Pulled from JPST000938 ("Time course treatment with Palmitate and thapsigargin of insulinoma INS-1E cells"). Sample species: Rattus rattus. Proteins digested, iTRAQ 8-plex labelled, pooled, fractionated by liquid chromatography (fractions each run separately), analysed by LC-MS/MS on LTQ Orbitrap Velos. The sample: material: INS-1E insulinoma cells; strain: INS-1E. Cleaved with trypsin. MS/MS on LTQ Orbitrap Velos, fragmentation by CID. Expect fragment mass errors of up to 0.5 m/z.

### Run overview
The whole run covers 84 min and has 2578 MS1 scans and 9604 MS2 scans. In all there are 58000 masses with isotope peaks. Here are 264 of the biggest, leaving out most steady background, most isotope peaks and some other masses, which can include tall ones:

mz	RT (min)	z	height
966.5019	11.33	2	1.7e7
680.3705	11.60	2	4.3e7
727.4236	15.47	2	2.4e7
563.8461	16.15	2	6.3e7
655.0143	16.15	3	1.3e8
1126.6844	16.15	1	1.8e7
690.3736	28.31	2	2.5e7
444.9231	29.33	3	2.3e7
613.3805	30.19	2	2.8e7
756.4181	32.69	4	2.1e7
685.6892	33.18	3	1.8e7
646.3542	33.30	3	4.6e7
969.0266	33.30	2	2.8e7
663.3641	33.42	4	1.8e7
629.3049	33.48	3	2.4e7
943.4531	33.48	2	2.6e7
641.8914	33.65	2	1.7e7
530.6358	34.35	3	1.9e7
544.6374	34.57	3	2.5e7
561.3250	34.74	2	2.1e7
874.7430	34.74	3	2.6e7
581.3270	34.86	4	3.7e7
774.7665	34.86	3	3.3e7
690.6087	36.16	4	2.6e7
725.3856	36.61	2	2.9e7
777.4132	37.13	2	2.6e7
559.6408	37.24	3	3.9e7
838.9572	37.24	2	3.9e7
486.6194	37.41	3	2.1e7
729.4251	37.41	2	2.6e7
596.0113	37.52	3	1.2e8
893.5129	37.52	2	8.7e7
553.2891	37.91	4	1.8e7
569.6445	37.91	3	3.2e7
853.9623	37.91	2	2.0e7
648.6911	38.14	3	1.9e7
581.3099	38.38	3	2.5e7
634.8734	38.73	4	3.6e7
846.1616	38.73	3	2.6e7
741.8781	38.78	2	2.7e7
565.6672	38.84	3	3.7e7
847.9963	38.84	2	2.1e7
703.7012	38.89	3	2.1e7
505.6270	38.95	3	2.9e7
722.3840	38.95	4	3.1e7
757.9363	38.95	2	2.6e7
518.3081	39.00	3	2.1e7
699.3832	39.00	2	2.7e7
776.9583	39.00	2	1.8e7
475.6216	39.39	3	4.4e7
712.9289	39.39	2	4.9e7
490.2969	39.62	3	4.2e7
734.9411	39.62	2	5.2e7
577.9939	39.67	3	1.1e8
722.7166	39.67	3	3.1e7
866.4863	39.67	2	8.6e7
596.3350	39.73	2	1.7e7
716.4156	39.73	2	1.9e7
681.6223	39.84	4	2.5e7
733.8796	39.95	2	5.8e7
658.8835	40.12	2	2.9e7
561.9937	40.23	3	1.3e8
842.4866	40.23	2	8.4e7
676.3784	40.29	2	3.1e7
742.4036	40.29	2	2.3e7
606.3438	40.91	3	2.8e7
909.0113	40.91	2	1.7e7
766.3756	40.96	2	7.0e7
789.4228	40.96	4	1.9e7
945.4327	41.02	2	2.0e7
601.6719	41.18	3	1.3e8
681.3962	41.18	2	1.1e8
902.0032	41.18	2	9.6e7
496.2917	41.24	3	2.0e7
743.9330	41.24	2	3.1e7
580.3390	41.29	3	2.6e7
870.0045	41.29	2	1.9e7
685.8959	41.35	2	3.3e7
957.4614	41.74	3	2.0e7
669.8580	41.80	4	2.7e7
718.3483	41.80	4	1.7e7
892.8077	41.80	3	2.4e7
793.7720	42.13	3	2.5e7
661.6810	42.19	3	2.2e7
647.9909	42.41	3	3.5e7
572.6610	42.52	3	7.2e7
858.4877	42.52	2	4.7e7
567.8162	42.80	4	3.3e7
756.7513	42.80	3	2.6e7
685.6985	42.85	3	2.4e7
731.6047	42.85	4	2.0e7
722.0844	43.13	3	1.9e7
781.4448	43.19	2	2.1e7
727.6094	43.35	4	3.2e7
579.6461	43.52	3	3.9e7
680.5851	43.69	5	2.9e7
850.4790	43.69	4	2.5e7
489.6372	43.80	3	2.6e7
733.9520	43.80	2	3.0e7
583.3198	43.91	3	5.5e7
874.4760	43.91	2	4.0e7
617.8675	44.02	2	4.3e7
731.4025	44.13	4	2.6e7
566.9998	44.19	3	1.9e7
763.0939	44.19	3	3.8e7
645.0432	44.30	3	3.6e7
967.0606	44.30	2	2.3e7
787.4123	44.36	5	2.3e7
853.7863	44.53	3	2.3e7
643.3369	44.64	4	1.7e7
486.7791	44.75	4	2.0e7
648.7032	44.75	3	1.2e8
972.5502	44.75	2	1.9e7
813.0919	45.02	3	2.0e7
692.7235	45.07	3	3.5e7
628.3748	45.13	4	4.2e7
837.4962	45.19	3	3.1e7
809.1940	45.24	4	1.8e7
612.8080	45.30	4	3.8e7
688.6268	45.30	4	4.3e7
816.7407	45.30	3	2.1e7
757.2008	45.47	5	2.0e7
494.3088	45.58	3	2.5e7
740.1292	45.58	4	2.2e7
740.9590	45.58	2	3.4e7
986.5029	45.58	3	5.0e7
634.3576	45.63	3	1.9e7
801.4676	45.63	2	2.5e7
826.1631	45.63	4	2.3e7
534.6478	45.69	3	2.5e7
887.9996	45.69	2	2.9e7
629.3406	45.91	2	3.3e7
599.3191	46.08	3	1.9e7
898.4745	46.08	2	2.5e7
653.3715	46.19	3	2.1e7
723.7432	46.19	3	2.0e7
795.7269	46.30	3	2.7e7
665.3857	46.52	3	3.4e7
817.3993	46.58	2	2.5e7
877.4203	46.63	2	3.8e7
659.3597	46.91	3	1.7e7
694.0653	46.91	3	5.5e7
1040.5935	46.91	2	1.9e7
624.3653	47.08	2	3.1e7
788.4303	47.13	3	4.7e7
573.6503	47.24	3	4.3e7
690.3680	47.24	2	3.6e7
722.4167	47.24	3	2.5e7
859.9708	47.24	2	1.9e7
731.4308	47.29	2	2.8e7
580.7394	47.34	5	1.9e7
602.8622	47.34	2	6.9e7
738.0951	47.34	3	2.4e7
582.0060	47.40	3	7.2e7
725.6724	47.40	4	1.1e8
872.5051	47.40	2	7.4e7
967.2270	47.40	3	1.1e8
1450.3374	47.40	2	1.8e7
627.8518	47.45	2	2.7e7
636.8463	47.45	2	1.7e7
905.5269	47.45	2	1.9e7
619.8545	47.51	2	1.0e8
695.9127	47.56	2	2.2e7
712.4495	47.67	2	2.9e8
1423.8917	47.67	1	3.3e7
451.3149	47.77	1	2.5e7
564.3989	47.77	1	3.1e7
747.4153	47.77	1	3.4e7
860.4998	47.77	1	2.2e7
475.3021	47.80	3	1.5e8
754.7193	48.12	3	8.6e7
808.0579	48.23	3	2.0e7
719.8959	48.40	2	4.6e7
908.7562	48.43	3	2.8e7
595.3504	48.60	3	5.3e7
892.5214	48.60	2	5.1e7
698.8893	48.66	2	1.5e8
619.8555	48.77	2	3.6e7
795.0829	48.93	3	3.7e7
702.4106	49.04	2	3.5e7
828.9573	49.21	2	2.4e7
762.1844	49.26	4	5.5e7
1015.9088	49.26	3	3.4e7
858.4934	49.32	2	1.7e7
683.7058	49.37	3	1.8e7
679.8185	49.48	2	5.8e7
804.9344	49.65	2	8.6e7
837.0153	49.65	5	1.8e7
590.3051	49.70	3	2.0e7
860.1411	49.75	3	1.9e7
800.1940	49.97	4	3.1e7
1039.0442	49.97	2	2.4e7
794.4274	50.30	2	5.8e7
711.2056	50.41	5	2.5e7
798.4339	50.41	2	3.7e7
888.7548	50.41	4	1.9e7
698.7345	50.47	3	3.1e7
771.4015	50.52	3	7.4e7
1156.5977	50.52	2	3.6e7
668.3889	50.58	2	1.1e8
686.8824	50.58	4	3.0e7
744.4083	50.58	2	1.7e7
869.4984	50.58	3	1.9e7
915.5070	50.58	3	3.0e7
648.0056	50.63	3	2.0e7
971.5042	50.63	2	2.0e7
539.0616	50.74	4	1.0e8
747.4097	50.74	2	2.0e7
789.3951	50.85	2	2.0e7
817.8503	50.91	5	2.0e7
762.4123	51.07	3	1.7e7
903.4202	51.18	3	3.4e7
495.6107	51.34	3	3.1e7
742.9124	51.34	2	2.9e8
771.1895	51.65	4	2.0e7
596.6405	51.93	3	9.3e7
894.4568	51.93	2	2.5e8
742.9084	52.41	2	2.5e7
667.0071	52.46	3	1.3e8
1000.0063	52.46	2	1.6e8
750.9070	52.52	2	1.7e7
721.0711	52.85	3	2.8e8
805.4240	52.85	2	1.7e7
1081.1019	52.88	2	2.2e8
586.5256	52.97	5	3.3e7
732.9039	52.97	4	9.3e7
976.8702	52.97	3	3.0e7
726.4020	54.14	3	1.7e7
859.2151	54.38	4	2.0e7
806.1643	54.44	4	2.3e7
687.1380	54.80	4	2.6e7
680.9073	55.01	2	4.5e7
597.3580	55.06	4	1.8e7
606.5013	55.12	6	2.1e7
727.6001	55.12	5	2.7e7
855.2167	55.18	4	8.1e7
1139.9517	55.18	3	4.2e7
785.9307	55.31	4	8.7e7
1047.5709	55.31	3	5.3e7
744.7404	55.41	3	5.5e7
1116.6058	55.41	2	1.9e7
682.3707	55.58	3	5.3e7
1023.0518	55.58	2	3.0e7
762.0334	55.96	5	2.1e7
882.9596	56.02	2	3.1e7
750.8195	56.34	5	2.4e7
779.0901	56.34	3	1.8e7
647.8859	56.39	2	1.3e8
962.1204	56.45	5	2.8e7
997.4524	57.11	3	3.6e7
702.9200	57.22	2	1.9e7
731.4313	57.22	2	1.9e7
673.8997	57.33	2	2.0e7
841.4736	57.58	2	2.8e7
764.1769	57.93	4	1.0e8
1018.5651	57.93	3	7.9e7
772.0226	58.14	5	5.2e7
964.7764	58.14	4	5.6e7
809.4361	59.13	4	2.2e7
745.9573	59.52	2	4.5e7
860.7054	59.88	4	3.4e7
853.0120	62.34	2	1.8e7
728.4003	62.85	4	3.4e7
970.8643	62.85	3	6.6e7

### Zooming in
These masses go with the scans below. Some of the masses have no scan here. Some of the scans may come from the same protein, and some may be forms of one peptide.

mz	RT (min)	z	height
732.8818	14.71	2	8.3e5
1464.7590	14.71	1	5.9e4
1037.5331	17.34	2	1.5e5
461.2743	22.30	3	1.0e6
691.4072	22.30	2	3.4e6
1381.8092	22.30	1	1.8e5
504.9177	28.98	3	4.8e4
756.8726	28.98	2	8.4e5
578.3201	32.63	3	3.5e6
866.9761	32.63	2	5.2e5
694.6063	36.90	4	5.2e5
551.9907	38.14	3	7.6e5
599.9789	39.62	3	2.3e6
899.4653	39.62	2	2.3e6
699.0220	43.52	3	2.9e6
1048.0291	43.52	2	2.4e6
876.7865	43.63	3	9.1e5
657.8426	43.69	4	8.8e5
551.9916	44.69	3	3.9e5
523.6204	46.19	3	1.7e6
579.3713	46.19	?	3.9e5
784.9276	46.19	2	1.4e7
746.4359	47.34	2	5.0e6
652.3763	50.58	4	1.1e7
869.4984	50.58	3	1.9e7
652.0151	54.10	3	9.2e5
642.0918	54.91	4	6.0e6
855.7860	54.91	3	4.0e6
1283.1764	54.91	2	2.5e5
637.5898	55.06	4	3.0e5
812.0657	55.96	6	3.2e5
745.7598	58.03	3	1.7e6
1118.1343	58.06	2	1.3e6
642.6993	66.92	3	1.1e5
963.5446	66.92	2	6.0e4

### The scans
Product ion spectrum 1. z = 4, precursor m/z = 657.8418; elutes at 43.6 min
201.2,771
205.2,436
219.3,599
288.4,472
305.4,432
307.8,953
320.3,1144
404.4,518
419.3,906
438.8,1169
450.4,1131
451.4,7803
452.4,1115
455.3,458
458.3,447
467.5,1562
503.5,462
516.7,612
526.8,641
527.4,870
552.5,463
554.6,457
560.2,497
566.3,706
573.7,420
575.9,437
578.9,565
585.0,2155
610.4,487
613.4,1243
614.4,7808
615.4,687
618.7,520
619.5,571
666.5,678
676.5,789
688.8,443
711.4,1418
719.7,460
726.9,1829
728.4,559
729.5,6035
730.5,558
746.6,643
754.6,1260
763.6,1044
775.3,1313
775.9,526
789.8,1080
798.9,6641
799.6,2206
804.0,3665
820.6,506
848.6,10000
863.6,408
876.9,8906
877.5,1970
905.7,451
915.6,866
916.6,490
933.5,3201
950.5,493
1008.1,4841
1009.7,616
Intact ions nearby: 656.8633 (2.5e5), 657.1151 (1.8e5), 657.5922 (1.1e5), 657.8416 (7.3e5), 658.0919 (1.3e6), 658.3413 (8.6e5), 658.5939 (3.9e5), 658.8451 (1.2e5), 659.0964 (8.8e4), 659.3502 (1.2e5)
What each peak is: 307.8 [y2++] | 438.8 [y4++] | 451.4 [y1+] | 467.5 [y5++] | 552.5 [y7++] | 614.4 [y2+] | 615.4 [y2+ isotope] | 676.5 [b9++] | 729.5 [y3+] | 730.5 [y3+ isotope] | 754.6 [b11-H2O++] | 763.6 [b11++] | 798.9 [b12++] | 848.6 [b13++] | 876.9 [b14++] | 915.6 [y5-H2O+] | 933.5 [y5+] | 950.5 [b15++] | 1008.1 [b16++]
Likeliest peptide: (+304.21)-FGVQSERQDSSAVGFDYK(+304.21)
Match probability: 0.99
Source protein: Src substrate cortactin (Cttn, D3ZGE6, Rattus norvegicus)

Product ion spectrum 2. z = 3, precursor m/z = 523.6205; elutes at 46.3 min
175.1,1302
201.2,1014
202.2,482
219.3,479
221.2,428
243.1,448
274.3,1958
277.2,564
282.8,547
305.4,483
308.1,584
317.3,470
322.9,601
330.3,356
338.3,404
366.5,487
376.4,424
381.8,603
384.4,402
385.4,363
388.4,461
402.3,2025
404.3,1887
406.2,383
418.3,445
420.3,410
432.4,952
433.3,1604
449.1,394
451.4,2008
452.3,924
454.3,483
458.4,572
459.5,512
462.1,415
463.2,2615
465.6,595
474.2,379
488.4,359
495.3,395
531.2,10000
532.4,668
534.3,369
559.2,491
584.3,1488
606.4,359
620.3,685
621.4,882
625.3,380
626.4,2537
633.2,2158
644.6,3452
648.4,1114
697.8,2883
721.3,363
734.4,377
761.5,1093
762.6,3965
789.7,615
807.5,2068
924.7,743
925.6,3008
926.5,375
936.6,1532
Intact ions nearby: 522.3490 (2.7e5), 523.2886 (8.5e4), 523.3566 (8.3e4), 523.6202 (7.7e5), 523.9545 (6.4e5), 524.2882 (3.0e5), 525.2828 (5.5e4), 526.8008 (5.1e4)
What each peak is: 175.1 [y1+] | 274.3 [y2+] | 322.9 [y5++] | 402.3 [y3+] | 404.3 [y6++] | 433.3 [b1+] | 463.2 [b5++] | 531.2 [y4+] | 532.4 [y4+ isotope] | 584.3 [b7++] | 626.4 [y5-H2O+] | 644.6 [y5+] | 648.4 [b8++] | 697.8 [b9++] | 762.6 [b4+] | 807.5 [y6+] | 925.6 [b5+] | 926.5 [b5+ isotope] | 936.6 [y7+]
Likeliest peptide: (+304.21)-QSLEYLEQVR
Match probability: 0.99
Source protein: GTP-binding protein 4 (rCG_30555, A6KN11, Rattus norvegicus)

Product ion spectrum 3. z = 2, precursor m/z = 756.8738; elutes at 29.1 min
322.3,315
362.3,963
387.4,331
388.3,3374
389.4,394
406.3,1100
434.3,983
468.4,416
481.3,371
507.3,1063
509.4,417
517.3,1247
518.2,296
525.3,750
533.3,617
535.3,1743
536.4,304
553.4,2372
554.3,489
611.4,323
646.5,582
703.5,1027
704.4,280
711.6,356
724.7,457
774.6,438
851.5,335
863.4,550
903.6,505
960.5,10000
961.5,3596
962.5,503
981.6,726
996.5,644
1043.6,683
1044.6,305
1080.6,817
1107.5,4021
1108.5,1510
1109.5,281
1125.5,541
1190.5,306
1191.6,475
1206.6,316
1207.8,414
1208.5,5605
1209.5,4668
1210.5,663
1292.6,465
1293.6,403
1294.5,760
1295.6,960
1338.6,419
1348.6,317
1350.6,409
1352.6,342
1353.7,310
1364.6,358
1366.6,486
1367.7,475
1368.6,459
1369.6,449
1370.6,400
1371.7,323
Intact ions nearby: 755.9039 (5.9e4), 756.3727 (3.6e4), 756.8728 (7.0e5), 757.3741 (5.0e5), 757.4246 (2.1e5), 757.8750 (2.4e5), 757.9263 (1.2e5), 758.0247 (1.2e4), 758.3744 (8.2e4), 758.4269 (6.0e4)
What each peak is: 388.3 [y4+] | 389.4 [y4+ isotope] | 406.3 [b1+] | 517.3 [y5+] | 518.2 [y5+ isotope] | 525.3 [a2+] | 535.3 [b2-H2O+] | 553.4 [b2+] | 646.5 [y6+] | 703.5 [y7+] | 704.4 [y7+ isotope] | 863.4 [y8+] | 960.5 [y9+] | 961.5 [y9+ isotope] | 996.5 [b6+] | 1107.5 [y10+] | 1108.5 [y10+ isotope] | 1125.5 [b7+] | 1338.6 [b10+]
Likeliest peptide: (+304.21)-TFPC(+57.02)GEEAAAR
Match probability: 0.99
Source protein: Tankyrase 1 binding protein 1 (Tnks1bp1, D3ZF26, Rattus norvegicus)

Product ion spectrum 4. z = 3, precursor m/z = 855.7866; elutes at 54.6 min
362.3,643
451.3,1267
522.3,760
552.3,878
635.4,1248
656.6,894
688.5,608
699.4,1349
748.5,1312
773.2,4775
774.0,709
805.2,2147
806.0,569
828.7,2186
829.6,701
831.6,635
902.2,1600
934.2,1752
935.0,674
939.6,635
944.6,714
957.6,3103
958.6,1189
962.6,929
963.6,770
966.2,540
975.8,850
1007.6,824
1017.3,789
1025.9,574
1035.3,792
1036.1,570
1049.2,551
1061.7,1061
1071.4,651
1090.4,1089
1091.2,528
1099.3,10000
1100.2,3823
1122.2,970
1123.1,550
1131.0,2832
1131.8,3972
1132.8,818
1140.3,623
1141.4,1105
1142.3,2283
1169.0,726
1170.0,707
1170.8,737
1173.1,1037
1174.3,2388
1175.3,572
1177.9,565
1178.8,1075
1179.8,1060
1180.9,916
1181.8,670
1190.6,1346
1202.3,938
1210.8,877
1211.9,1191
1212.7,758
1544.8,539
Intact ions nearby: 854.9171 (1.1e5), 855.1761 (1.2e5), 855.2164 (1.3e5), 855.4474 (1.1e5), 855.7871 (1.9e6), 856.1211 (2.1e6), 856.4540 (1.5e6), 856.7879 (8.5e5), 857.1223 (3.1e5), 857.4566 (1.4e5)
What each peak is: 362.3 [b1+] | 451.3 [y1+] | 522.3 [b2+] | 552.3 [y2+] | 635.4 [b3+] | 688.5 [y8++] | 699.4 [y3+] | 748.5 [b4+] | 805.2 [b11++] | 828.7 [y4+] | 829.6 [y4+ isotope] | 831.6 [b5-H2O+] | 934.2 [b13++] | 939.6 [y5-H2O+] | 944.6 [b6-H2O+] | 957.6 [y5+] | 958.6 [y5+ isotope] | 962.6 [b6+] | 966.2 [y13++] | 1007.6 [b14++] | 1049.2 [b15-H2O++] | 1061.7 [b7+] | 1190.6 [b8+]
Likeliest peptide: (+304.21)-GC(+57.02)ILTLVERM(+15.99)DEEFTK(+304.21)
Match probability: 0.99
Source protein: Eukaryotic translation initiation factor 3 subunit C (Eif3c, B5DFC8, Rattus norvegicus)

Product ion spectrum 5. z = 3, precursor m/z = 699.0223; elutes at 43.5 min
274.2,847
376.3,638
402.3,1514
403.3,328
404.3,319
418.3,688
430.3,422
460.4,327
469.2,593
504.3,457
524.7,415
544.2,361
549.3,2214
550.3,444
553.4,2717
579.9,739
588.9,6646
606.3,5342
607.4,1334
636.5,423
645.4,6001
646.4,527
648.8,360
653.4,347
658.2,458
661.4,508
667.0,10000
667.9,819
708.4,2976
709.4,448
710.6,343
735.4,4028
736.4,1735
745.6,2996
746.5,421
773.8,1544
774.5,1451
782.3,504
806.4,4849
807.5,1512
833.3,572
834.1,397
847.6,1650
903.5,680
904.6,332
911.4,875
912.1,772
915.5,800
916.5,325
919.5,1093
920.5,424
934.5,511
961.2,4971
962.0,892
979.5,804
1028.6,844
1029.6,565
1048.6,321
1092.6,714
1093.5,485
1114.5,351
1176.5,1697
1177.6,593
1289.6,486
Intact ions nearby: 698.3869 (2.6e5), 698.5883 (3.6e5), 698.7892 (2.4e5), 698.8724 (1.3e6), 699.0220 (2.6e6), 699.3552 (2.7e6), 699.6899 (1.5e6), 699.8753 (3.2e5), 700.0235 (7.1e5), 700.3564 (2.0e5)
What each peak is: 274.2 [y2+] | 376.3 [b1+] | 402.3 [y3+] | 403.3 [y3+ isotope] | 460.4 [y8++] | 504.3 [b2+] | 549.3 [y4+] | 550.3 [y4+ isotope] | 579.9 [b10-H2O++] | 588.9 [b10++] | 606.3 [y5+] | 607.4 [y5+ isotope] | 636.5 [b11-H2O++] | 645.4 [b11++] | 708.4 [b4+] | 709.4 [b4+ isotope] | 735.4 [y6+] | 736.4 [y6+ isotope] | 745.6 [b13++] | 773.8 [b14++] | 806.4 [y7+] | 807.5 [y7+ isotope] | 847.6 [b15++] | 911.4 [b16++] | 919.5 [y8+] | 920.5 [y8+ isotope] | 934.5 [b6+] | 961.2 [b17++] | 1048.6 [b8+] | 1176.5 [b10+] | 1177.6 [b10+ isotope] | 1289.6 [b11+]
Likeliest peptide: (+304.21)-AQGM(+15.99)PEGGGALAEGFQVR
Match probability: 0.99
Source protein: Mitofusin-2 (Mfn2, Q8R500, Rattus norvegicus)

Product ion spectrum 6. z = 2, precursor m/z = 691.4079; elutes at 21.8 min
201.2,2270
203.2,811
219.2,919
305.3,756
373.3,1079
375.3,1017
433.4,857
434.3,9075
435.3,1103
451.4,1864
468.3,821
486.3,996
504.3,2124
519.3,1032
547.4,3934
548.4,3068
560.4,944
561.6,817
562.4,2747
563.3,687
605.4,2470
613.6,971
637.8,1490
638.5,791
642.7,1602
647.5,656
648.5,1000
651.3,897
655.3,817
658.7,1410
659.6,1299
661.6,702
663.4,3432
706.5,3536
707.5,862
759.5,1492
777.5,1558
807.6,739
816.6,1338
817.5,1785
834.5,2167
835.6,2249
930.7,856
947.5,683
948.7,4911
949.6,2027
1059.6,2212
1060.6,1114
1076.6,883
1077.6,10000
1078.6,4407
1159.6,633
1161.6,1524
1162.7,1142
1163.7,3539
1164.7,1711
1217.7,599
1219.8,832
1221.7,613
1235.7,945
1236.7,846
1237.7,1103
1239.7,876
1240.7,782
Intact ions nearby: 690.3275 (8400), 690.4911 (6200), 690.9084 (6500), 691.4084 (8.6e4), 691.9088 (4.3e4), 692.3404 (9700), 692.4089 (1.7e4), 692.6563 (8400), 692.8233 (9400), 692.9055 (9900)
What each peak is: 433.4 [y1-H2O+] | 434.3 [b1+] | 435.3 [b1+ isotope] | 451.4 [y1+] | 519.3 [a2+] | 547.4 [b2+] | 605.4 [y3+] | 648.5 [a3+] | 706.5 [y4+] | 707.5 [y4+ isotope] | 759.5 [b4-H2O+] | 777.5 [b4+] | 816.6 [b5-H2O+] | 834.5 [b5+] | 835.6 [y5+] | 930.7 [y6-H2O+] | 948.7 [y6+] | 949.6 [y6+ isotope]
Likeliest peptide: (+304.21)-ELETGPK(+304.21)
Match probability: 0.99
Source protein: Src substrate cortactin (Cttn, D3ZGE6, Rattus norvegicus)

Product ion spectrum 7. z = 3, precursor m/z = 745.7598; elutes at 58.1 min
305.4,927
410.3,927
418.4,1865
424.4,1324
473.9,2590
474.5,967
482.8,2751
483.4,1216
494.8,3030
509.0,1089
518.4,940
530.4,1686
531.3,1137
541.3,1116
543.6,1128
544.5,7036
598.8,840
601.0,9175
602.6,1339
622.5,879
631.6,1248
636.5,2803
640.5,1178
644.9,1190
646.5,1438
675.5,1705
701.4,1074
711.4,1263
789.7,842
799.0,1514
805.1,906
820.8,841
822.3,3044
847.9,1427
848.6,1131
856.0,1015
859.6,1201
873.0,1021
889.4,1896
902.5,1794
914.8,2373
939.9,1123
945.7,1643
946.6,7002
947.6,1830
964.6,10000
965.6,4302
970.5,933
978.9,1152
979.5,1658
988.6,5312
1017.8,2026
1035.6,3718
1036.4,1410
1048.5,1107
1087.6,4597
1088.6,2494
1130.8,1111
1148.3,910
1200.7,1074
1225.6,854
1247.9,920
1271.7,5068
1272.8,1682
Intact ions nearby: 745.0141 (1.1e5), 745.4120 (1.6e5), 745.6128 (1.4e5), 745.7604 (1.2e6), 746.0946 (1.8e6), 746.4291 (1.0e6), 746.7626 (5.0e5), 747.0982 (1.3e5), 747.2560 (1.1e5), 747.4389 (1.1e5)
What each peak is: 410.3 [y5-H2O+] | 418.4 [b1+] | 482.8 [y10++] | 494.8 [b6++] | 518.4 [y11++] | 541.3 [y6+] | 544.5 [b7++] | 601.0 [b8++] | 602.6 [b3+] | 636.5 [b9++] | 640.5 [y7+] | 789.7 [b12-H2O++] | 859.6 [b5+] | 964.6 [y10+] | 965.6 [y10+ isotope] | 988.6 [b6+] | 1035.6 [y11+] | 1036.4 [y11+ isotope] | 1087.6 [b7+] | 1088.6 [b7+ isotope] | 1200.7 [b8+] | 1247.9 [y13+] | 1271.7 [b9+] | 1272.8 [b9+ isotope]
Likeliest peptide: (+304.21)-LLAEQEVLAPQVVLAHGGS
Match probability: 0.99
Source protein: Alpha-mannosidase (Man2b1, F7FG85, Rattus norvegicus)

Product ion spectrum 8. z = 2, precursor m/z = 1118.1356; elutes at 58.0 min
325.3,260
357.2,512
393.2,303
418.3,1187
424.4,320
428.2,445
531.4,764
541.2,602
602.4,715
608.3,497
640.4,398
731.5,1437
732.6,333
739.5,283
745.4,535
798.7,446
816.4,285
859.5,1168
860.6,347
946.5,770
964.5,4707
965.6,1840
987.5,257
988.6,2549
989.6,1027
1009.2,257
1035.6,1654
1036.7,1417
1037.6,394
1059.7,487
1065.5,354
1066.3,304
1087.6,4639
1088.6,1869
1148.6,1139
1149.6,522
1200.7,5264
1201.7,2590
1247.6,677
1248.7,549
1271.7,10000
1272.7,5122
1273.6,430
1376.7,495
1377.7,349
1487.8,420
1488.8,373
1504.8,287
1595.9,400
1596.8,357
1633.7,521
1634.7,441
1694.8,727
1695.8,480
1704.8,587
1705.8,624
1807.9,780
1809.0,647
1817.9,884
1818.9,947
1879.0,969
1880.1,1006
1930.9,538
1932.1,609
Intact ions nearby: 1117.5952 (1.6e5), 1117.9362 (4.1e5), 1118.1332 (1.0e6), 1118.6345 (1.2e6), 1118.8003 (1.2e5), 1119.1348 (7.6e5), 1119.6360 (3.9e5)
Same neutral mass as scan 7, at another charge and at about the same time. Shared peaks include scan 7's b7+, b8+, b9+, y6+, y7+, y10+, y11+ and y13+.
What each peak is: 357.2 [y4+] | 418.3 [b1+] | 428.2 [y5+] | 531.4 [b2+] | 541.2 [y6+] | 602.4 [b3+] | 640.4 [y7+] | 731.5 [b4+] | 732.6 [b4+ isotope] | 739.5 [y8+] | 859.5 [b5+] | 860.6 [b5+ isotope] | 946.5 [y10-H2O+] | 964.5 [y10+] | 965.6 [y10+ isotope] | 988.6 [b6+] | 989.6 [b6+ isotope] | 1035.6 [y11+] | 1059.7 [a7+] | 1087.6 [b7+] | 1088.6 [b7+ isotope] | 1148.6 [y12+] | 1149.6 [y12+ isotope] | 1200.7 [b8+] | 1201.7 [b8+ isotope] | 1247.6 [y13+] | 1248.7 [y13+ isotope] | 1271.7 [b9+] | 1272.7 [b9+ isotope] | 1376.7 [y14+] | 1377.7 [y14+ isotope] | 1487.8 [y15-NH3+] | 1488.8 [y15-NH3+ isotope] | 1504.8 [y15+] | 1595.9 [b12+] | 1596.8 [b12+ isotope] | 1704.8 [y17+] | 1705.8 [y17+ isotope] | 1817.9 [y18+] | 1818.9 [y18+ isotope] | 1879.0 [b15+] | 1880.1 [b15+ isotope]
Likeliest peptide: (+304.21)-LLAEQEVLAPQVVLAHGGS
Match probability: 0.99
Source protein: Alpha-mannosidase (Man2b1, F7FG85, Rattus norvegicus)

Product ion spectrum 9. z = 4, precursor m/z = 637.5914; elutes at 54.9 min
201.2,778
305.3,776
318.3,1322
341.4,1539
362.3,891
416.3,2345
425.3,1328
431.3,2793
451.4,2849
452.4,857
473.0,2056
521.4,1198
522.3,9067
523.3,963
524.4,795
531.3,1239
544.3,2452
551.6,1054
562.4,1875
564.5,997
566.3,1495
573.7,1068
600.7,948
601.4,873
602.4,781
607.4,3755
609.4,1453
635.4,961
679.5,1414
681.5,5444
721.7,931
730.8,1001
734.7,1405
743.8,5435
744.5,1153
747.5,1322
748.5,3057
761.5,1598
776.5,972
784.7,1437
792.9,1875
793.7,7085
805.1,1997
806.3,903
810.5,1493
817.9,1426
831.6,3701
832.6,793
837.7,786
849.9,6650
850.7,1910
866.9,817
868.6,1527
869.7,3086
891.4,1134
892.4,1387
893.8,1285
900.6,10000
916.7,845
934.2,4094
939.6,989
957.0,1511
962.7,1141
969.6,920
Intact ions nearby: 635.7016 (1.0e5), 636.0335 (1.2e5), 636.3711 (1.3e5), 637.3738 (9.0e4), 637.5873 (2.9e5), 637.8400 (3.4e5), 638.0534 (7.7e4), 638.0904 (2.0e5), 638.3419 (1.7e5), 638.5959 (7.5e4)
Relative to scan 4, this peptide measures about 18.00 Da lighter. Recurring here: scan 4's b1+, b2+, b3+, b4+, b6+, b11++, b13++ and y1+. Shifted by that mass, divided by the ion's charge: that scan's y3+ to 681.5, y4+ to 810.5, y5+ to 939.6, y8++ to 679.5, y13++ to 957.0.
What each peak is: 341.4 [y3++] | 362.3 [b1+] | 451.4 [y1+] | 452.4 [y1+ isotope] | 522.3 [b2+] | 523.3 [b2+ isotope] | 607.4 [a3+] | 635.4 [b3+] | 679.5 [y8++] | 681.5 [y3+] | 743.8 [y9++] | 747.5 [b10++] | 748.5 [b4+] | 793.7 [y10++] | 805.1 [b11++] | 810.5 [y4+] | 831.6 [b5-H2O+] | 832.6 [b5-H2O+ isotope] | 849.9 [y11++] | 869.7 [b12++] | 900.6 [y12++] | 934.2 [b13++] | 939.6 [y5+] | 957.0 [y13++] | 962.7 [b6+]
Likeliest peptide: (+304.21)-GC(+57.02)ILTLVERM(+15.99)DEEFT(-18.01)K(+304.21)
Match probability: 0.90
Source protein: Eukaryotic translation initiation factor 3 subunit C (Eif3c, B5DFC8, Rattus norvegicus)

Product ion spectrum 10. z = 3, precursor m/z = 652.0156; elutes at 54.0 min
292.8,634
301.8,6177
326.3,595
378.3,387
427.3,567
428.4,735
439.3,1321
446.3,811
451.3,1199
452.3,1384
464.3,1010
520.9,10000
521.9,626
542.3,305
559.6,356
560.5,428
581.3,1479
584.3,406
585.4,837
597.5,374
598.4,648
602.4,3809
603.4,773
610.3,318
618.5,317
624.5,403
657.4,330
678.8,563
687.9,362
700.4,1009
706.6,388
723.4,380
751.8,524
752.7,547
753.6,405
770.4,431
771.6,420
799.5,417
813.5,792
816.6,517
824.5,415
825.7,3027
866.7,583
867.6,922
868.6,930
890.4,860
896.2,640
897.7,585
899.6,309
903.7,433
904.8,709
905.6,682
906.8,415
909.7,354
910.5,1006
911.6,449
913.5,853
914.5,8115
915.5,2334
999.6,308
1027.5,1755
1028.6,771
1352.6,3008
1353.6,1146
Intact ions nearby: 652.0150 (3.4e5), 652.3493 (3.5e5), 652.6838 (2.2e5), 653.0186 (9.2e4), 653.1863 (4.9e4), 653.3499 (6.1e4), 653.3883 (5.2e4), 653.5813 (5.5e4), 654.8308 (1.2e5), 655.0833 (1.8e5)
What each peak is: 301.8 [y5++] | 427.3 [y3-NH3+] | 452.3 [b1+] | 464.3 [y8++] | 520.9 [y9++] | 581.3 [b2+] | 585.4 [y5-NH3+] | 602.4 [y5+] | 603.4 [y5+ isotope] | 610.3 [b7-H2O++] | 700.4 [y6-NH3+] | 799.5 [b3+] | 813.5 [y7-NH3+] | 890.4 [b12++] | 910.5 [y8-NH3+] | 911.6 [y8-NH3+ isotope] | 914.5 [b4+] | 915.5 [b4+ isotope] | 1027.5 [b5+] | 1028.6 [b5+ isotope] | 1352.6 [b8+] | 1353.6 [b8+ isotope]
Likeliest peptide: (+304.21)-FEW(+31.99)DLPLDGTLRR
Match probability: 0.90
Source protein: Extended synaptotagmin-1 (Esyt1, Q9Z1X1, Rattus norvegicus)

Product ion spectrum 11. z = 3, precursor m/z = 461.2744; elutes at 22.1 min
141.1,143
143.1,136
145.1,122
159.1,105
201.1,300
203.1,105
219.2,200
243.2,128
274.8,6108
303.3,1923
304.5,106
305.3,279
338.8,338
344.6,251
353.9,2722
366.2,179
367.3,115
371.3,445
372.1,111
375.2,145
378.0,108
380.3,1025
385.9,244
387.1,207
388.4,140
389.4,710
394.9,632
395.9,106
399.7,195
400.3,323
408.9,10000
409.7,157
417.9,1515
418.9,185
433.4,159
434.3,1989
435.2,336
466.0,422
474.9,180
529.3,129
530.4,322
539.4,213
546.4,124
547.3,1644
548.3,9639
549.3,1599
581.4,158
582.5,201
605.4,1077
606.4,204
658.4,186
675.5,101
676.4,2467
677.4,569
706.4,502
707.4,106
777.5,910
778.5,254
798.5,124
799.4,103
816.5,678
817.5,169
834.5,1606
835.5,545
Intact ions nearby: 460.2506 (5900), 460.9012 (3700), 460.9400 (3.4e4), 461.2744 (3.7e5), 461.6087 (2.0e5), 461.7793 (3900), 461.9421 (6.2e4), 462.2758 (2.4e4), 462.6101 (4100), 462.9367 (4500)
Same neutral mass as scan 6, at another charge and at about the same time. Recurring here: scan 6's b2+, b4+, b5+, y3+ and y4+.
What each peak is: 274.8 [y2++] | 303.3 [y3++] | 353.9 [y4++] | 380.3 [b4-H2O++] | 389.4 [b4++] | 408.9 [b5-H2O++] | 417.9 [b5++] | 434.3 [b1+ or y1-NH3+] | 547.3 [b2+] | 548.3 [y2+] | 549.3 [y2+ isotope] | 605.4 [y3+] | 606.4 [y3+ isotope] | 676.4 [b3+] | 677.4 [b3+ isotope] | 706.4 [y4+] | 707.4 [y4+ isotope] | 777.5 [b4+] | 778.5 [b4+ isotope] | 816.5 [b5-H2O+] | 817.5 [b5-H2O+ isotope] | 834.5 [b5+]
Likeliest peptide: (+304.21)-ELETGPK(+304.21)
Match probability: 0.99
Source protein: Src substrate cortactin (Cttn, D3ZGE6, Rattus norvegicus)

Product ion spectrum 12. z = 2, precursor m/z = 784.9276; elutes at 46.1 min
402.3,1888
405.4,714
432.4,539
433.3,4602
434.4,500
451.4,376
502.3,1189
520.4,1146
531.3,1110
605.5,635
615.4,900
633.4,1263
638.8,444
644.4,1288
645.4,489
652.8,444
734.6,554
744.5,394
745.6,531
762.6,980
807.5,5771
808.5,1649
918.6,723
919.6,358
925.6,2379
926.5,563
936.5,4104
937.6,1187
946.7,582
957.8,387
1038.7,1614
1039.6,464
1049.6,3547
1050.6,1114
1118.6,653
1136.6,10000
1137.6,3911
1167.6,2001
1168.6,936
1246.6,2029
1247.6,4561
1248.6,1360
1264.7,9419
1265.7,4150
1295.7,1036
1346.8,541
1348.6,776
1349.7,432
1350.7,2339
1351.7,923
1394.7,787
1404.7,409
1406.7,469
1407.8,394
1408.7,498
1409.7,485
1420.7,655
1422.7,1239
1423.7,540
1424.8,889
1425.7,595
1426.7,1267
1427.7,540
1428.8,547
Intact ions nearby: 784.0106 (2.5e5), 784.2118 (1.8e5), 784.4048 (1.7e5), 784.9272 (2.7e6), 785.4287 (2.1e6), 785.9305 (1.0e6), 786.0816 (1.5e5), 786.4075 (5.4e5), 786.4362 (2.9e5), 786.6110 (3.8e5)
Same neutral mass as scan 2, at another charge and at about the same time. Shared peaks include that scan's b1+, b4+, b5+, y3+, y4+, y5+, y6+ and y7+.
What each peak is: 402.3 [y3+] | 405.4 [a1+] | 433.3 [b1+] | 434.4 [b1+ isotope] | 502.3 [b2-H2O+] | 520.4 [b2+] | 531.3 [y4+] | 605.5 [a3+] | 615.4 [b3-H2O+] | 633.4 [b3+] | 644.4 [y5+] | 645.4 [y5+ isotope] | 734.6 [a4+] | 744.5 [b4-H2O+] | 745.6 [b4-NH3+] | 762.6 [b4+] | 807.5 [y6+] | 808.5 [y6+ isotope] | 918.6 [y7-H2O+] | 925.6 [b5+] | 926.5 [b5+ isotope] | 936.5 [y7+] | 937.6 [y7+ isotope] | 1038.7 [b6+] | 1039.6 [b6+ isotope] | 1049.6 [y8+] | 1050.6 [y8+ isotope] | 1118.6 [y9-H2O+] | 1136.6 [y9+] | 1137.6 [y9+ isotope] | 1167.6 [b7+] | 1168.6 [b7+ isotope] | 1295.7 [b8+] | 1394.7 [b9+]
Likeliest peptide: (+304.21)-QSLEYLEQVR
Match probability: 0.99
Source protein: GTP-binding protein 4 (rCG_30555, A6KN11, Rattus norvegicus)

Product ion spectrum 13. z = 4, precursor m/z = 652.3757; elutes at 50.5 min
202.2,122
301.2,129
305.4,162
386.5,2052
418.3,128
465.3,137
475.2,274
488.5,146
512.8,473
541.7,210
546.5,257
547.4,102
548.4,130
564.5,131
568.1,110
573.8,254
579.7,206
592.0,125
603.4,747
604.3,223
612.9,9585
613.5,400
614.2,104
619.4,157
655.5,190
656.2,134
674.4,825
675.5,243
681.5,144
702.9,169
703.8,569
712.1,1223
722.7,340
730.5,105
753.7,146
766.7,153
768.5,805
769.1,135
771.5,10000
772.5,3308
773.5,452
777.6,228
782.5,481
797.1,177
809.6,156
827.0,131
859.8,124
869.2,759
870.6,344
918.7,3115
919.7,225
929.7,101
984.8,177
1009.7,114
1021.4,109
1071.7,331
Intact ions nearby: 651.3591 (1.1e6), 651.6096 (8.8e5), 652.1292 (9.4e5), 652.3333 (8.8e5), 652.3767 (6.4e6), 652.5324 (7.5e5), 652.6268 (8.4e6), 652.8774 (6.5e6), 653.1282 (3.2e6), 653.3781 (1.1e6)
What each peak is: 386.5 [y7++] | 546.5 [b2+] | 547.4 [b2+ isotope] | 603.4 [y5+] | 604.3 [y5+ isotope] | 674.4 [y6+] | 675.5 [y6+ isotope] | 712.1 [b7++] | 768.5 [b8++] | 771.5 [y7+] | 772.5 [y7+ isotope] | 869.2 [b10++] | 870.6 [y8+] | 918.7 [b11++] | 1071.7 [y10+]
Likeliest peptide: (+304.21)-LQSEDK(+304.21)IISNVPADSLIR
Match probability: 0.99
Source protein: Tyrosine-protein kinase BAZ1B (Baz1b, A6J0E2, Rattus norvegicus)

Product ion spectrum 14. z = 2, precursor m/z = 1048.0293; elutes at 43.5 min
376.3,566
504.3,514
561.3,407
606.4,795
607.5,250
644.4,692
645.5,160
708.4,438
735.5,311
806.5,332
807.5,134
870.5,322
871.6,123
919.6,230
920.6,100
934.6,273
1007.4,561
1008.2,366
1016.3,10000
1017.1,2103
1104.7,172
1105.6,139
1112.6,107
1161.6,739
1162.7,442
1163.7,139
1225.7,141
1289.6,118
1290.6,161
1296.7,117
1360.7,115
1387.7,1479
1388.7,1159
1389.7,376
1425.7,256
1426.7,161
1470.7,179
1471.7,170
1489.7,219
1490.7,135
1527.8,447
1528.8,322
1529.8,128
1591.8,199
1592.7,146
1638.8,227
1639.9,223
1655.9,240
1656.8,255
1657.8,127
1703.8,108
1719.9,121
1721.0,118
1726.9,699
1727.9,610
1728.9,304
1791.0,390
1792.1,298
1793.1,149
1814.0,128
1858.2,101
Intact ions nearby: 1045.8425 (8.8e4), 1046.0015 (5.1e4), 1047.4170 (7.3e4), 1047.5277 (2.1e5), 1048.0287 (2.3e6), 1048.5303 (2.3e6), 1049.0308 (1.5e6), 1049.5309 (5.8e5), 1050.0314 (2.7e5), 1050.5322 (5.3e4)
Same neutral mass as scan 5, in a different charge state and at about the same time. Recurring here: that scan's b1+, b2+, b4+, b6+, y5+, y6+, y7+ and y8+.
What each peak is: 376.3 [b1+] | 504.3 [b2+] | 561.3 [b3+] | 606.4 [y5+] | 607.5 [y5+ isotope] | 708.4 [b4+] | 735.5 [y6+] | 806.5 [y7+] | 807.5 [y7+ isotope] | 919.6 [y8+] | 920.6 [y8+ isotope] | 934.6 [b6+] | 1161.6 [y12+] | 1162.7 [y12+ isotope] | 1360.7 [b12+] | 1387.7 [y14+] | 1388.7 [y14+ isotope] | 1489.7 [b13+] | 1490.7 [b13+ isotope]
Likeliest peptide: (+304.21)-AQGM(+15.99)PEGGGALAEGFQVR
Match probability: 0.99
Source protein: Mitofusin-2 (Mfn2, Q8R500, Rattus norvegicus)

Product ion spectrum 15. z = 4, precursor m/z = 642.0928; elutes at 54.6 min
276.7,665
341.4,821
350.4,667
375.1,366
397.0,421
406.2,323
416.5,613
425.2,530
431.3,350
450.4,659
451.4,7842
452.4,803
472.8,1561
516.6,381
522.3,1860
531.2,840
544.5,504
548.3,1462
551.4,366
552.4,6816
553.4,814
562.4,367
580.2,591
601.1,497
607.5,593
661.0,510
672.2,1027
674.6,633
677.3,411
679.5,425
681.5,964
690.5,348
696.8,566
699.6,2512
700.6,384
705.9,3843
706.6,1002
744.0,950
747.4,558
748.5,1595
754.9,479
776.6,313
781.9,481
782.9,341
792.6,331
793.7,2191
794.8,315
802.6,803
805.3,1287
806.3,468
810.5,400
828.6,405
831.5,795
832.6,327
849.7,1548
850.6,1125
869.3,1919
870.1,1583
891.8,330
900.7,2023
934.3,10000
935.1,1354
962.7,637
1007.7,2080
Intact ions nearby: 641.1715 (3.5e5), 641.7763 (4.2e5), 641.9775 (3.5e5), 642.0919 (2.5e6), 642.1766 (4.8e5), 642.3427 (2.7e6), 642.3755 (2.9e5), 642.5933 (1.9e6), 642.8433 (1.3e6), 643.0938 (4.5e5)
Same neutral mass as scan 4, in a different charge state and at about the same time. Recurring here: that scan's b4+, b6+, b11++, b13++, b14++, y1+, y2+ and y4+.
What each peak is: 276.7 [y2++] | 451.4 [y1+] | 452.4 [y1+ isotope] | 522.3 [b2+] | 552.4 [y2+] | 553.4 [y2+ isotope] | 607.5 [a3+] | 681.5 [y3-H2O+] | 744.0 [y9-H2O++] | 748.5 [b4+] | 802.6 [y10++] | 805.3 [b11++] | 810.5 [y4-H2O+] | 828.6 [y4+] | 831.5 [b5-H2O+] | 832.6 [b5-H2O+ isotope] | 869.3 [b12++] | 900.7 [y12-H2O++] | 934.3 [b13++] | 962.7 [b6+] | 1007.7 [b14++]
Likeliest peptide: (+304.21)-GC(+57.02)ILTLVERM(+15.99)DEEFTK(+304.21)
Match probability: 0.99
Source protein: Eukaryotic translation initiation factor 3 subunit C (Eif3c, B5DFC8, Rattus norvegicus)

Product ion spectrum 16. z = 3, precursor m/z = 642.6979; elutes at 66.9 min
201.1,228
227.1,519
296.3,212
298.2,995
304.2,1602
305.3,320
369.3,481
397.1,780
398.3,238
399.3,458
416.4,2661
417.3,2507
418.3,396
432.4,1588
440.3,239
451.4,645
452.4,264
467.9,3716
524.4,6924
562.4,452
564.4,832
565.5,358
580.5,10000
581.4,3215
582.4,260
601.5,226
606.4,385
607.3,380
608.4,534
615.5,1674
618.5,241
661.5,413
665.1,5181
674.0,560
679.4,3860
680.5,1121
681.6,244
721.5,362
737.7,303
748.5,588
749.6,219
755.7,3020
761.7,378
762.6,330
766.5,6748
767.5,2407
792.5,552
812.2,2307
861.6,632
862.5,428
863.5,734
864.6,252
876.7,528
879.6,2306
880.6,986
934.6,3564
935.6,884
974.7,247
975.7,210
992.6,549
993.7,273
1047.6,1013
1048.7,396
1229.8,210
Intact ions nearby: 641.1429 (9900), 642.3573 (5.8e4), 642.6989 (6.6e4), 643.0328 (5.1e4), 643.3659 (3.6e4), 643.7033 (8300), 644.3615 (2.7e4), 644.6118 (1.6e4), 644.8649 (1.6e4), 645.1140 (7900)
What each peak is: 304.2 [y2+] | 399.3 [y3-H2O+] | 417.3 [y3+] | 418.3 [y3+ isotope] | 440.3 [y7++] | 451.4 [a2+] | 467.9 [b7++] | 524.4 [b8++] | 562.4 [y4-H2O+] | 580.5 [y4+ or a3+] | 608.4 [b3+] | 615.5 [b10-H2O++] | 661.5 [y5-H2O+] | 665.1 [b11-H2O++] | 674.0 [b11++] | 679.4 [y5+] | 680.5 [y5+ isotope] | 721.5 [b4+] | 748.5 [y6-H2O+] | 749.6 [y6-H2O+ isotope] | 755.7 [b12++] | 766.5 [y6+] | 767.5 [y6+ isotope] | 792.5 [b5+] | 812.2 [b13++] | 861.6 [y7-H2O+] | 863.5 [b6+] | 864.6 [b6+ isotope] | 876.7 [b14++] | 879.6 [y7+] | 880.6 [y7+ isotope] | 934.6 [b7+] | 935.6 [b7+ isotope] | 974.7 [y8-H2O+] | 992.6 [y8+] | 993.7 [y8+ isotope] | 1047.6 [b8+] | 1048.7 [b8+ isotope] | 1229.8 [b10-H2O+]
Likeliest peptide: (+304.21)-SSELAAALLSVYLER
Match probability: 0.99
Source protein: Extended synaptotagmin-1 (Esyt1, Q9Z1X1, Rattus norvegicus)

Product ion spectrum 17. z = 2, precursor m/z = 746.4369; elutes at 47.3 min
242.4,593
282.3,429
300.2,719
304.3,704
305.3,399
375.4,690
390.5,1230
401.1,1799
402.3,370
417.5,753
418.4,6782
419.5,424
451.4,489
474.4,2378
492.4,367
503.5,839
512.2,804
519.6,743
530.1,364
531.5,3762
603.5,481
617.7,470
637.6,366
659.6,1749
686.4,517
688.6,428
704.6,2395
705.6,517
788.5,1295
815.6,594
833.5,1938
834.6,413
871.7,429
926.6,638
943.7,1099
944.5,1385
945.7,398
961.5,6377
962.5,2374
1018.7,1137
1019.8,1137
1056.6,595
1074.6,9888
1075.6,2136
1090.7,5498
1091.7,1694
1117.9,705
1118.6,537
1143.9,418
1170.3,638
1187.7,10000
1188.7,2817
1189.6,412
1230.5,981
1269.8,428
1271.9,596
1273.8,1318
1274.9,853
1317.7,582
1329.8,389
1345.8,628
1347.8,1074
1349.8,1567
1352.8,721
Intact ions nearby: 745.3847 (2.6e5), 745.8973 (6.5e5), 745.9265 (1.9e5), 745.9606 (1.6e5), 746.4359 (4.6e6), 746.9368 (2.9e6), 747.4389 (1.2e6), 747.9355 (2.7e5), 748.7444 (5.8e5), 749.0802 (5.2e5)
What each peak is: 375.4 [y3+] | 417.5 [y7++] | 418.4 [b1+] | 419.5 [b1+ isotope] | 474.4 [y4+] | 503.5 [a2+] | 531.5 [b2+] | 603.5 [y5+] | 659.6 [b3+] | 686.4 [y6-H2O+] | 704.6 [y6+] | 705.6 [y6+ isotope] | 788.5 [b4+] | 815.6 [y7-H2O+] | 833.5 [y7+] | 834.6 [y7+ isotope] | 944.5 [y8-NH3+] | 961.5 [y8+] | 962.5 [y8+ isotope] | 1018.7 [b6+] | 1056.6 [y9-H2O+] | 1074.6 [y9+] | 1075.6 [y9+ isotope] | 1317.7 [b9+]
Likeliest peptide: (+304.21)-LIQETEVISR
Match probability: 0.99
Source protein: Vezatin (Vezt, Q5XI52, Rattus norvegicus)

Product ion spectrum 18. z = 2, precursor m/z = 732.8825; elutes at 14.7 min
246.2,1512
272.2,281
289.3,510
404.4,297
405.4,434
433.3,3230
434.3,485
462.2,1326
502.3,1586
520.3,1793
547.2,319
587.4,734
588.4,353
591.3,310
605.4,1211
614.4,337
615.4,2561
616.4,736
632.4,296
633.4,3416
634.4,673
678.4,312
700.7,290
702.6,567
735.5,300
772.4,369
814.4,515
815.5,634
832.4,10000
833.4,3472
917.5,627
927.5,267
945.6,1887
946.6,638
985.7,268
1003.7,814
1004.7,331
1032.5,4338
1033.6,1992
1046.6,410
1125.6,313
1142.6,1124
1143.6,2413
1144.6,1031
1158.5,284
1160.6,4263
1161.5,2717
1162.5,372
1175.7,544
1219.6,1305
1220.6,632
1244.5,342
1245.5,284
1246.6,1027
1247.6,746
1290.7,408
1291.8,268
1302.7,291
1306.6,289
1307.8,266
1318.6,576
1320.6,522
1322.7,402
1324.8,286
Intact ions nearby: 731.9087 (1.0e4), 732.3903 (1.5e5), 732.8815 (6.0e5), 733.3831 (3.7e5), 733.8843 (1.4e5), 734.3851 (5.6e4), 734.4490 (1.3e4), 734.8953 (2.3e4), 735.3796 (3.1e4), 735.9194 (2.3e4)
What each peak is: 246.2 [y2+] | 405.4 [a1+] | 433.3 [b1+] | 434.3 [b1+ isotope] | 462.2 [y4+] | 502.3 [b2-H2O+] | 520.3 [b2+] | 591.3 [y5+] | 605.4 [a3+] | 615.4 [b3-H2O+] | 633.4 [b3+] | 634.4 [b3+ isotope] | 678.4 [y6+] | 702.6 [a4+] | 735.5 [y7+] | 814.4 [y8-H2O+] | 832.4 [y8+] | 833.4 [y8+ isotope] | 927.5 [y9-H2O+] | 945.6 [y9+] | 946.6 [y9+ isotope] | 985.7 [b7-H2O+] | 1003.7 [b7+] | 1004.7 [b7+ isotope] | 1032.5 [y10+] | 1033.6 [y10+ isotope] | 1219.6 [b9+] | 1220.6 [b9+ isotope] | 1290.7 [b10+] | 1291.8 [b10+ isotope]
Likeliest peptide: (+304.21)-QSLPGSESEAR
Match probability: 0.99
Source protein: Phosphatidylinositol glycan anchor biosynthesis, class O (Pigo, A0ABK0LN10, Rattus norvegicus)

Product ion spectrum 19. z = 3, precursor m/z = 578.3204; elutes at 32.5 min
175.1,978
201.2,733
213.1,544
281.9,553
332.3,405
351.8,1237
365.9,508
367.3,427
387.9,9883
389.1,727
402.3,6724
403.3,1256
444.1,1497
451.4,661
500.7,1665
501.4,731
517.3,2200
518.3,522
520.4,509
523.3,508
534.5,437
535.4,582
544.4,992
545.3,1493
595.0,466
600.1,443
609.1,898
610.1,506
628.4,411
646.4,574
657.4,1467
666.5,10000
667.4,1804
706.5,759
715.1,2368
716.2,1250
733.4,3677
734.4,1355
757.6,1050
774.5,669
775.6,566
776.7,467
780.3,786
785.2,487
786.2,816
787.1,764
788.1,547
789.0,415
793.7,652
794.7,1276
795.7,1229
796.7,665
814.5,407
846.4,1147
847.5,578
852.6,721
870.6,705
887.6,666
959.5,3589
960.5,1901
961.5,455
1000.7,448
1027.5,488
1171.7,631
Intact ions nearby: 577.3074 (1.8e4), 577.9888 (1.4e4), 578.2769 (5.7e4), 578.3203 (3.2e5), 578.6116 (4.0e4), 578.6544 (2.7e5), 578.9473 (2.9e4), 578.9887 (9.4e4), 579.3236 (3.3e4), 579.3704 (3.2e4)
What each peak is: 175.1 [y1+] | 367.3 [y6++] | 387.9 [b4++] | 402.3 [y3+] | 403.3 [y3+ isotope] | 500.7 [b6++] | 517.3 [y4+] | 518.3 [y4+ isotope] | 534.5 [a2+] | 544.4 [b7++ or b2-H2O+] | 545.3 [b2-NH3+] | 609.1 [b8++] | 628.4 [y5-H2O+] | 646.4 [y5+] | 657.4 [b9-H2O++] | 666.5 [b9++] | 733.4 [y6+] | 734.4 [y6+ isotope] | 774.5 [b4+] | 846.4 [y7+] | 847.5 [y7+ isotope] | 870.6 [b5-NH3+] | 887.6 [b5+] | 959.5 [y8+] | 960.5 [y8+ isotope] | 1000.7 [b6+] | 1171.7 [y10+]
Likeliest peptide: (+304.21)-TRPDLISEDVQR
Match probability: 0.99
Source protein: Rho guanine nucleotide exchange factor 1 (Arhgef1, Q9Z1I6, Rattus norvegicus)

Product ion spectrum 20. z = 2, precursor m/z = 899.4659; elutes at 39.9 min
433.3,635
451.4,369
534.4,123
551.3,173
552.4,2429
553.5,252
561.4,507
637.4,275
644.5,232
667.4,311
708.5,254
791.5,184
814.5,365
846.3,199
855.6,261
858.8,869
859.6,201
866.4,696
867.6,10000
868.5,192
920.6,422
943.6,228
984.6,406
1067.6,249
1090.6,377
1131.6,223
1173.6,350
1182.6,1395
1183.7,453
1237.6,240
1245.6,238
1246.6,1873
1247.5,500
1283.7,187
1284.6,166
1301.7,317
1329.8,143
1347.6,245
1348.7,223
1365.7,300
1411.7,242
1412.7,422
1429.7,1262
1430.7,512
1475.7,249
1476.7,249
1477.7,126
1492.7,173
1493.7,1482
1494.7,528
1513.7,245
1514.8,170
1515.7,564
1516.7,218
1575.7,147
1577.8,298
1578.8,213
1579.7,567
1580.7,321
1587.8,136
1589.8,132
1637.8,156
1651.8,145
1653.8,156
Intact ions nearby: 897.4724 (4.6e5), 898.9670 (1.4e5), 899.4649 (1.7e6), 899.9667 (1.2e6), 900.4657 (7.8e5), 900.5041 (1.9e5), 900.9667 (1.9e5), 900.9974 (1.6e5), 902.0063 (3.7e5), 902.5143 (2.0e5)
What each peak is: 451.4 [y1+] | 552.4 [y2+] | 553.5 [y2+ isotope] | 561.4 [b2+] | 667.4 [y3+] | 708.5 [b3+] | 814.5 [y4+] | 855.6 [b4+] | 943.6 [y5+] | 984.6 [b5+] | 1090.6 [y6+] | 1131.6 [b6+] | 1237.6 [y7+] | 1246.6 [b7+] | 1247.5 [b7+ isotope] | 1347.6 [b8+] | 1365.7 [y8+]
Likeliest peptide: (+304.21)-QQM(+15.99)FEFDTK(+304.21)
Match probability: 0.99
Source protein: Ubiquitin carboxyl-terminal hydrolase (Uchl5, A0ABK0LGX9, Rattus norvegicus)

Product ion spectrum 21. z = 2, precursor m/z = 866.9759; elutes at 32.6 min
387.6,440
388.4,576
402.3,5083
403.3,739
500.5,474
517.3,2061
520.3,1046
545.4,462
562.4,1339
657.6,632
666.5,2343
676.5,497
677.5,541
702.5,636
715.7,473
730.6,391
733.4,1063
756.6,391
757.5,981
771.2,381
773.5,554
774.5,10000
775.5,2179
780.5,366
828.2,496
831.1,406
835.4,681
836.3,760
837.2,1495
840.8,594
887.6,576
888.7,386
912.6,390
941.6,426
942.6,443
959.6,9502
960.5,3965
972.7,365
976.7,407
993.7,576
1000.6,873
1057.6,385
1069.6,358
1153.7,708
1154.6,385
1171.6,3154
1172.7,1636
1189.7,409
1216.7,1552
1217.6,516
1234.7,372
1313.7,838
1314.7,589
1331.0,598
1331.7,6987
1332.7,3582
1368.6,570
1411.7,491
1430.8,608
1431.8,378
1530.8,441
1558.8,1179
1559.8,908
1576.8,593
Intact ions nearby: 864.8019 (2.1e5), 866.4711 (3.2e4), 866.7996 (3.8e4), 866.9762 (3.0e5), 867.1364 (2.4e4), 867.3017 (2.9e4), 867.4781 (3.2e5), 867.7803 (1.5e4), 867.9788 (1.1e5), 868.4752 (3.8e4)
The same neutral mass as scan 19, in a different charge state and at about the same time. Recurring here: scan 19's b5+, b6+, b9++, y3+, y4+, y6+, y8+ and y10+.
What each peak is: 402.3 [y3+] | 403.3 [y3+ isotope] | 517.3 [y4+] | 545.4 [b2-NH3+] | 562.4 [b2+] | 666.5 [b9++] | 733.4 [y6+] | 756.6 [b4-H2O+] | 757.5 [b4-NH3+] | 774.5 [b4+] | 775.5 [b4+ isotope] | 887.6 [b5+] | 888.7 [b5+ isotope] | 941.6 [y8-H2O+] | 959.6 [y8+] | 960.5 [y8+ isotope] | 972.7 [a6+] | 1000.6 [b6+] | 1057.6 [y9-NH3+] | 1069.6 [b7-H2O+] | 1153.7 [y10-H2O+] | 1171.6 [y10+] | 1172.7 [y10+ isotope] | 1216.7 [b8+] | 1217.6 [b8+ isotope] | 1313.7 [b9-H2O+] | 1331.7 [b9+] | 1332.7 [b9+ isotope] | 1430.8 [b10+] | 1431.8 [b10+ isotope] | 1558.8 [b11+] | 1559.8 [b11+ isotope]
Likeliest peptide: (+304.21)-TRPDLISEDVQR
Match probability: 0.99
Source protein: Rho guanine nucleotide exchange factor 1 (Arhgef1, Q9Z1I6, Rattus norvegicus)

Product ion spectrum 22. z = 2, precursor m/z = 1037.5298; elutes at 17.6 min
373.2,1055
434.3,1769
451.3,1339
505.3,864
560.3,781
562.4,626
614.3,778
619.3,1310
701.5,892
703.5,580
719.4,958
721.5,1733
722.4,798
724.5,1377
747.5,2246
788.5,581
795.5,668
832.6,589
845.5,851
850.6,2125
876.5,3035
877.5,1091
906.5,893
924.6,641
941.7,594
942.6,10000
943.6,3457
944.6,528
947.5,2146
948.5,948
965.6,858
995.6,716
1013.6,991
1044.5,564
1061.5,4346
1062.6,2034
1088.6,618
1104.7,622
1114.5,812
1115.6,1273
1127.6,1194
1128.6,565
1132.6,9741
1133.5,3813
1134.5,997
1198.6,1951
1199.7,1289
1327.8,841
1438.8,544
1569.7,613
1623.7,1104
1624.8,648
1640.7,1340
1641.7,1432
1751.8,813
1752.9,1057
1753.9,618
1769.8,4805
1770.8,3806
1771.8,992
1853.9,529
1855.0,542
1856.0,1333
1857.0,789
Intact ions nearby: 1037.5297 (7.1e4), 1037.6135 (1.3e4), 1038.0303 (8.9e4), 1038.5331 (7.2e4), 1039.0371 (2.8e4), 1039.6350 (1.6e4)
What each peak is: 434.3 [b1+] | 451.3 [y1+] | 505.3 [b2+] | 614.3 [y2+] | 619.3 [b3+] | 701.5 [y3+] | 719.4 [a4+] | 747.5 [b4+] | 788.5 [y4+] | 845.5 [y5+] | 876.5 [b5+] | 877.5 [b5+ isotope] | 924.6 [y6-H2O+] | 942.6 [y6+] | 943.6 [y6+ isotope] | 947.5 [b6+] | 948.5 [b6+ isotope] | 995.6 [y7-H2O+] | 1013.6 [y7+] | 1044.5 [b7-NH3+] | 1061.5 [b7+] | 1062.6 [b7+ isotope] | 1104.7 [a8+] | 1114.5 [b8-H2O+] | 1115.6 [b8-NH3+] | 1127.6 [y8+] | 1128.6 [y8+ isotope] | 1132.6 [b8+] | 1133.5 [b8+ isotope] | 1198.6 [y9+] | 1199.7 [y9+ isotope] | 1327.8 [y10+] | 1438.8 [y11-NH3+] | 1569.7 [y12+] | 1623.7 [b13+] | 1624.8 [b13+ isotope] | 1640.7 [y13+] | 1641.7 [y13+ isotope]
Likeliest peptide: (+304.21)-EANQEANAPGSSYK(+304.21)
Match probability: 0.99
Source protein: RNA binding motif protein 19 (Rbm19, A0ABK0LLW4, Rattus norvegicus)

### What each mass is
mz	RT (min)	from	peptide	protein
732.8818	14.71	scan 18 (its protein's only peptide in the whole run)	(+304.21)-QSLPGSESEAR	Pigo (rests on one peptide)
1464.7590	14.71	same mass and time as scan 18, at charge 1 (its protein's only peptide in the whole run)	(+304.21)-QSLPGSESEAR	Pigo (rests on one peptide)
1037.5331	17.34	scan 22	(+304.21)-EANQEANAPGSSYK(+304.21)	Rbm19
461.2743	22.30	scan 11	(+304.21)-ELETGPK(+304.21)	Cttn
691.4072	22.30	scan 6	(+304.21)-ELETGPK(+304.21)	Cttn
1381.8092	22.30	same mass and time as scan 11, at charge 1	(+304.21)-ELETGPK(+304.21)	Cttn
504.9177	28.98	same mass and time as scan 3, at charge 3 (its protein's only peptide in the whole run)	(+304.21)-TFPC(+57.02)GEEAAAR	Tnks1bp1 (rests on one peptide)
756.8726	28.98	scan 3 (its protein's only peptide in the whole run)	(+304.21)-TFPC(+57.02)GEEAAAR	Tnks1bp1 (rests on one peptide)
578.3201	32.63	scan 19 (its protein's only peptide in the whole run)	(+304.21)-TRPDLISEDVQR	Arhgef1 (rests on one peptide)
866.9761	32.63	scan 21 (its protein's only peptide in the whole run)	(+304.21)-TRPDLISEDVQR	Arhgef1 (rests on one peptide)
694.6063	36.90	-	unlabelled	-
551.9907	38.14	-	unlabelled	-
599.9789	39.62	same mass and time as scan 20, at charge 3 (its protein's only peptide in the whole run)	(+304.21)-QQM(+15.99)FEFDTK(+304.21)	Uchl5 (rests on one peptide)
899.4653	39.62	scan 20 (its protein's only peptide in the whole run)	(+304.21)-QQM(+15.99)FEFDTK(+304.21)	Uchl5 (rests on one peptide)
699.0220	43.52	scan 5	(+304.21)-AQGM(+15.99)PEGGGALAEGFQVR	Mfn2
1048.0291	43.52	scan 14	(+304.21)-AQGM(+15.99)PEGGGALAEGFQVR	Mfn2
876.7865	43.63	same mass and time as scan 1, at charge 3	(+304.21)-FGVQSERQDSSAVGFDYK(+304.21)	Cttn
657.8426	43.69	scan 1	(+304.21)-FGVQSERQDSSAVGFDYK(+304.21)	Cttn
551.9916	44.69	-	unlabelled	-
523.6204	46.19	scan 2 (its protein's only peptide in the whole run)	(+304.21)-QSLEYLEQVR	GTP-binding protein 4 (A6KN11) (rests on one peptide)
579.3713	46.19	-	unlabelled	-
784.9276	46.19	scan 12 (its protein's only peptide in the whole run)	(+304.21)-QSLEYLEQVR	GTP-binding protein 4 (A6KN11) (rests on one peptide)
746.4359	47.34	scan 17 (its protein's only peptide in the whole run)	(+304.21)-LIQETEVISR	Vezt (rests on one peptide)
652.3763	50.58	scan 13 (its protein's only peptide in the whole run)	(+304.21)-LQSEDK(+304.21)IISNVPADSLIR	Baz1b (rests on one peptide)
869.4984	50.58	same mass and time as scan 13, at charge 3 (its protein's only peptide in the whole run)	(+304.21)-LQSEDK(+304.21)IISNVPADSLIR	Baz1b (rests on one peptide)
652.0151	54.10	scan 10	(+304.21)-FEW(+31.99)DLPLDGTLRR	Esyt1
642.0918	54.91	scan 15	(+304.21)-GC(+57.02)ILTLVERM(+15.99)DEEFTK(+304.21)	Eif3c
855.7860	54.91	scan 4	(+304.21)-GC(+57.02)ILTLVERM(+15.99)DEEFTK(+304.21)	Eif3c
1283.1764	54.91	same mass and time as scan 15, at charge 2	(+304.21)-GC(+57.02)ILTLVERM(+15.99)DEEFTK(+304.21)	Eif3c
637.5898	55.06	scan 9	(+304.21)-GC(+57.02)ILTLVERM(+15.99)DEEFT(-18.01)K(+304.21)	Eif3c
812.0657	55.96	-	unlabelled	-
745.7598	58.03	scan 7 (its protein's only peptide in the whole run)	(+304.21)-LLAEQEVLAPQVVLAHGGS	Man2b1 (rests on one peptide)
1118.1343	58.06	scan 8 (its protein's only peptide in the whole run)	(+304.21)-LLAEQEVLAPQVVLAHGGS	Man2b1 (rests on one peptide)
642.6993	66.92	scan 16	(+304.21)-SSELAAALLSVYLER	Esyt1
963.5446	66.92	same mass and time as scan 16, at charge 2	(+304.21)-SSELAAALLSVYLER	Esyt1

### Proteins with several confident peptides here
- Scans 1, 6 and 11: 2 peptides of Src substrate cortactin (Cttn, D3ZGE6, Rattus norvegicus). These scans cover residues 73-79 and 284-301 of its 557 residues.
- Scans 10 and 16: 2 peptides of Extended synaptotagmin-1 (Esyt1, Q9Z1X1, Rattus norvegicus). These scans cover residues 781-795 and 1025-1037 of its 1088 residues.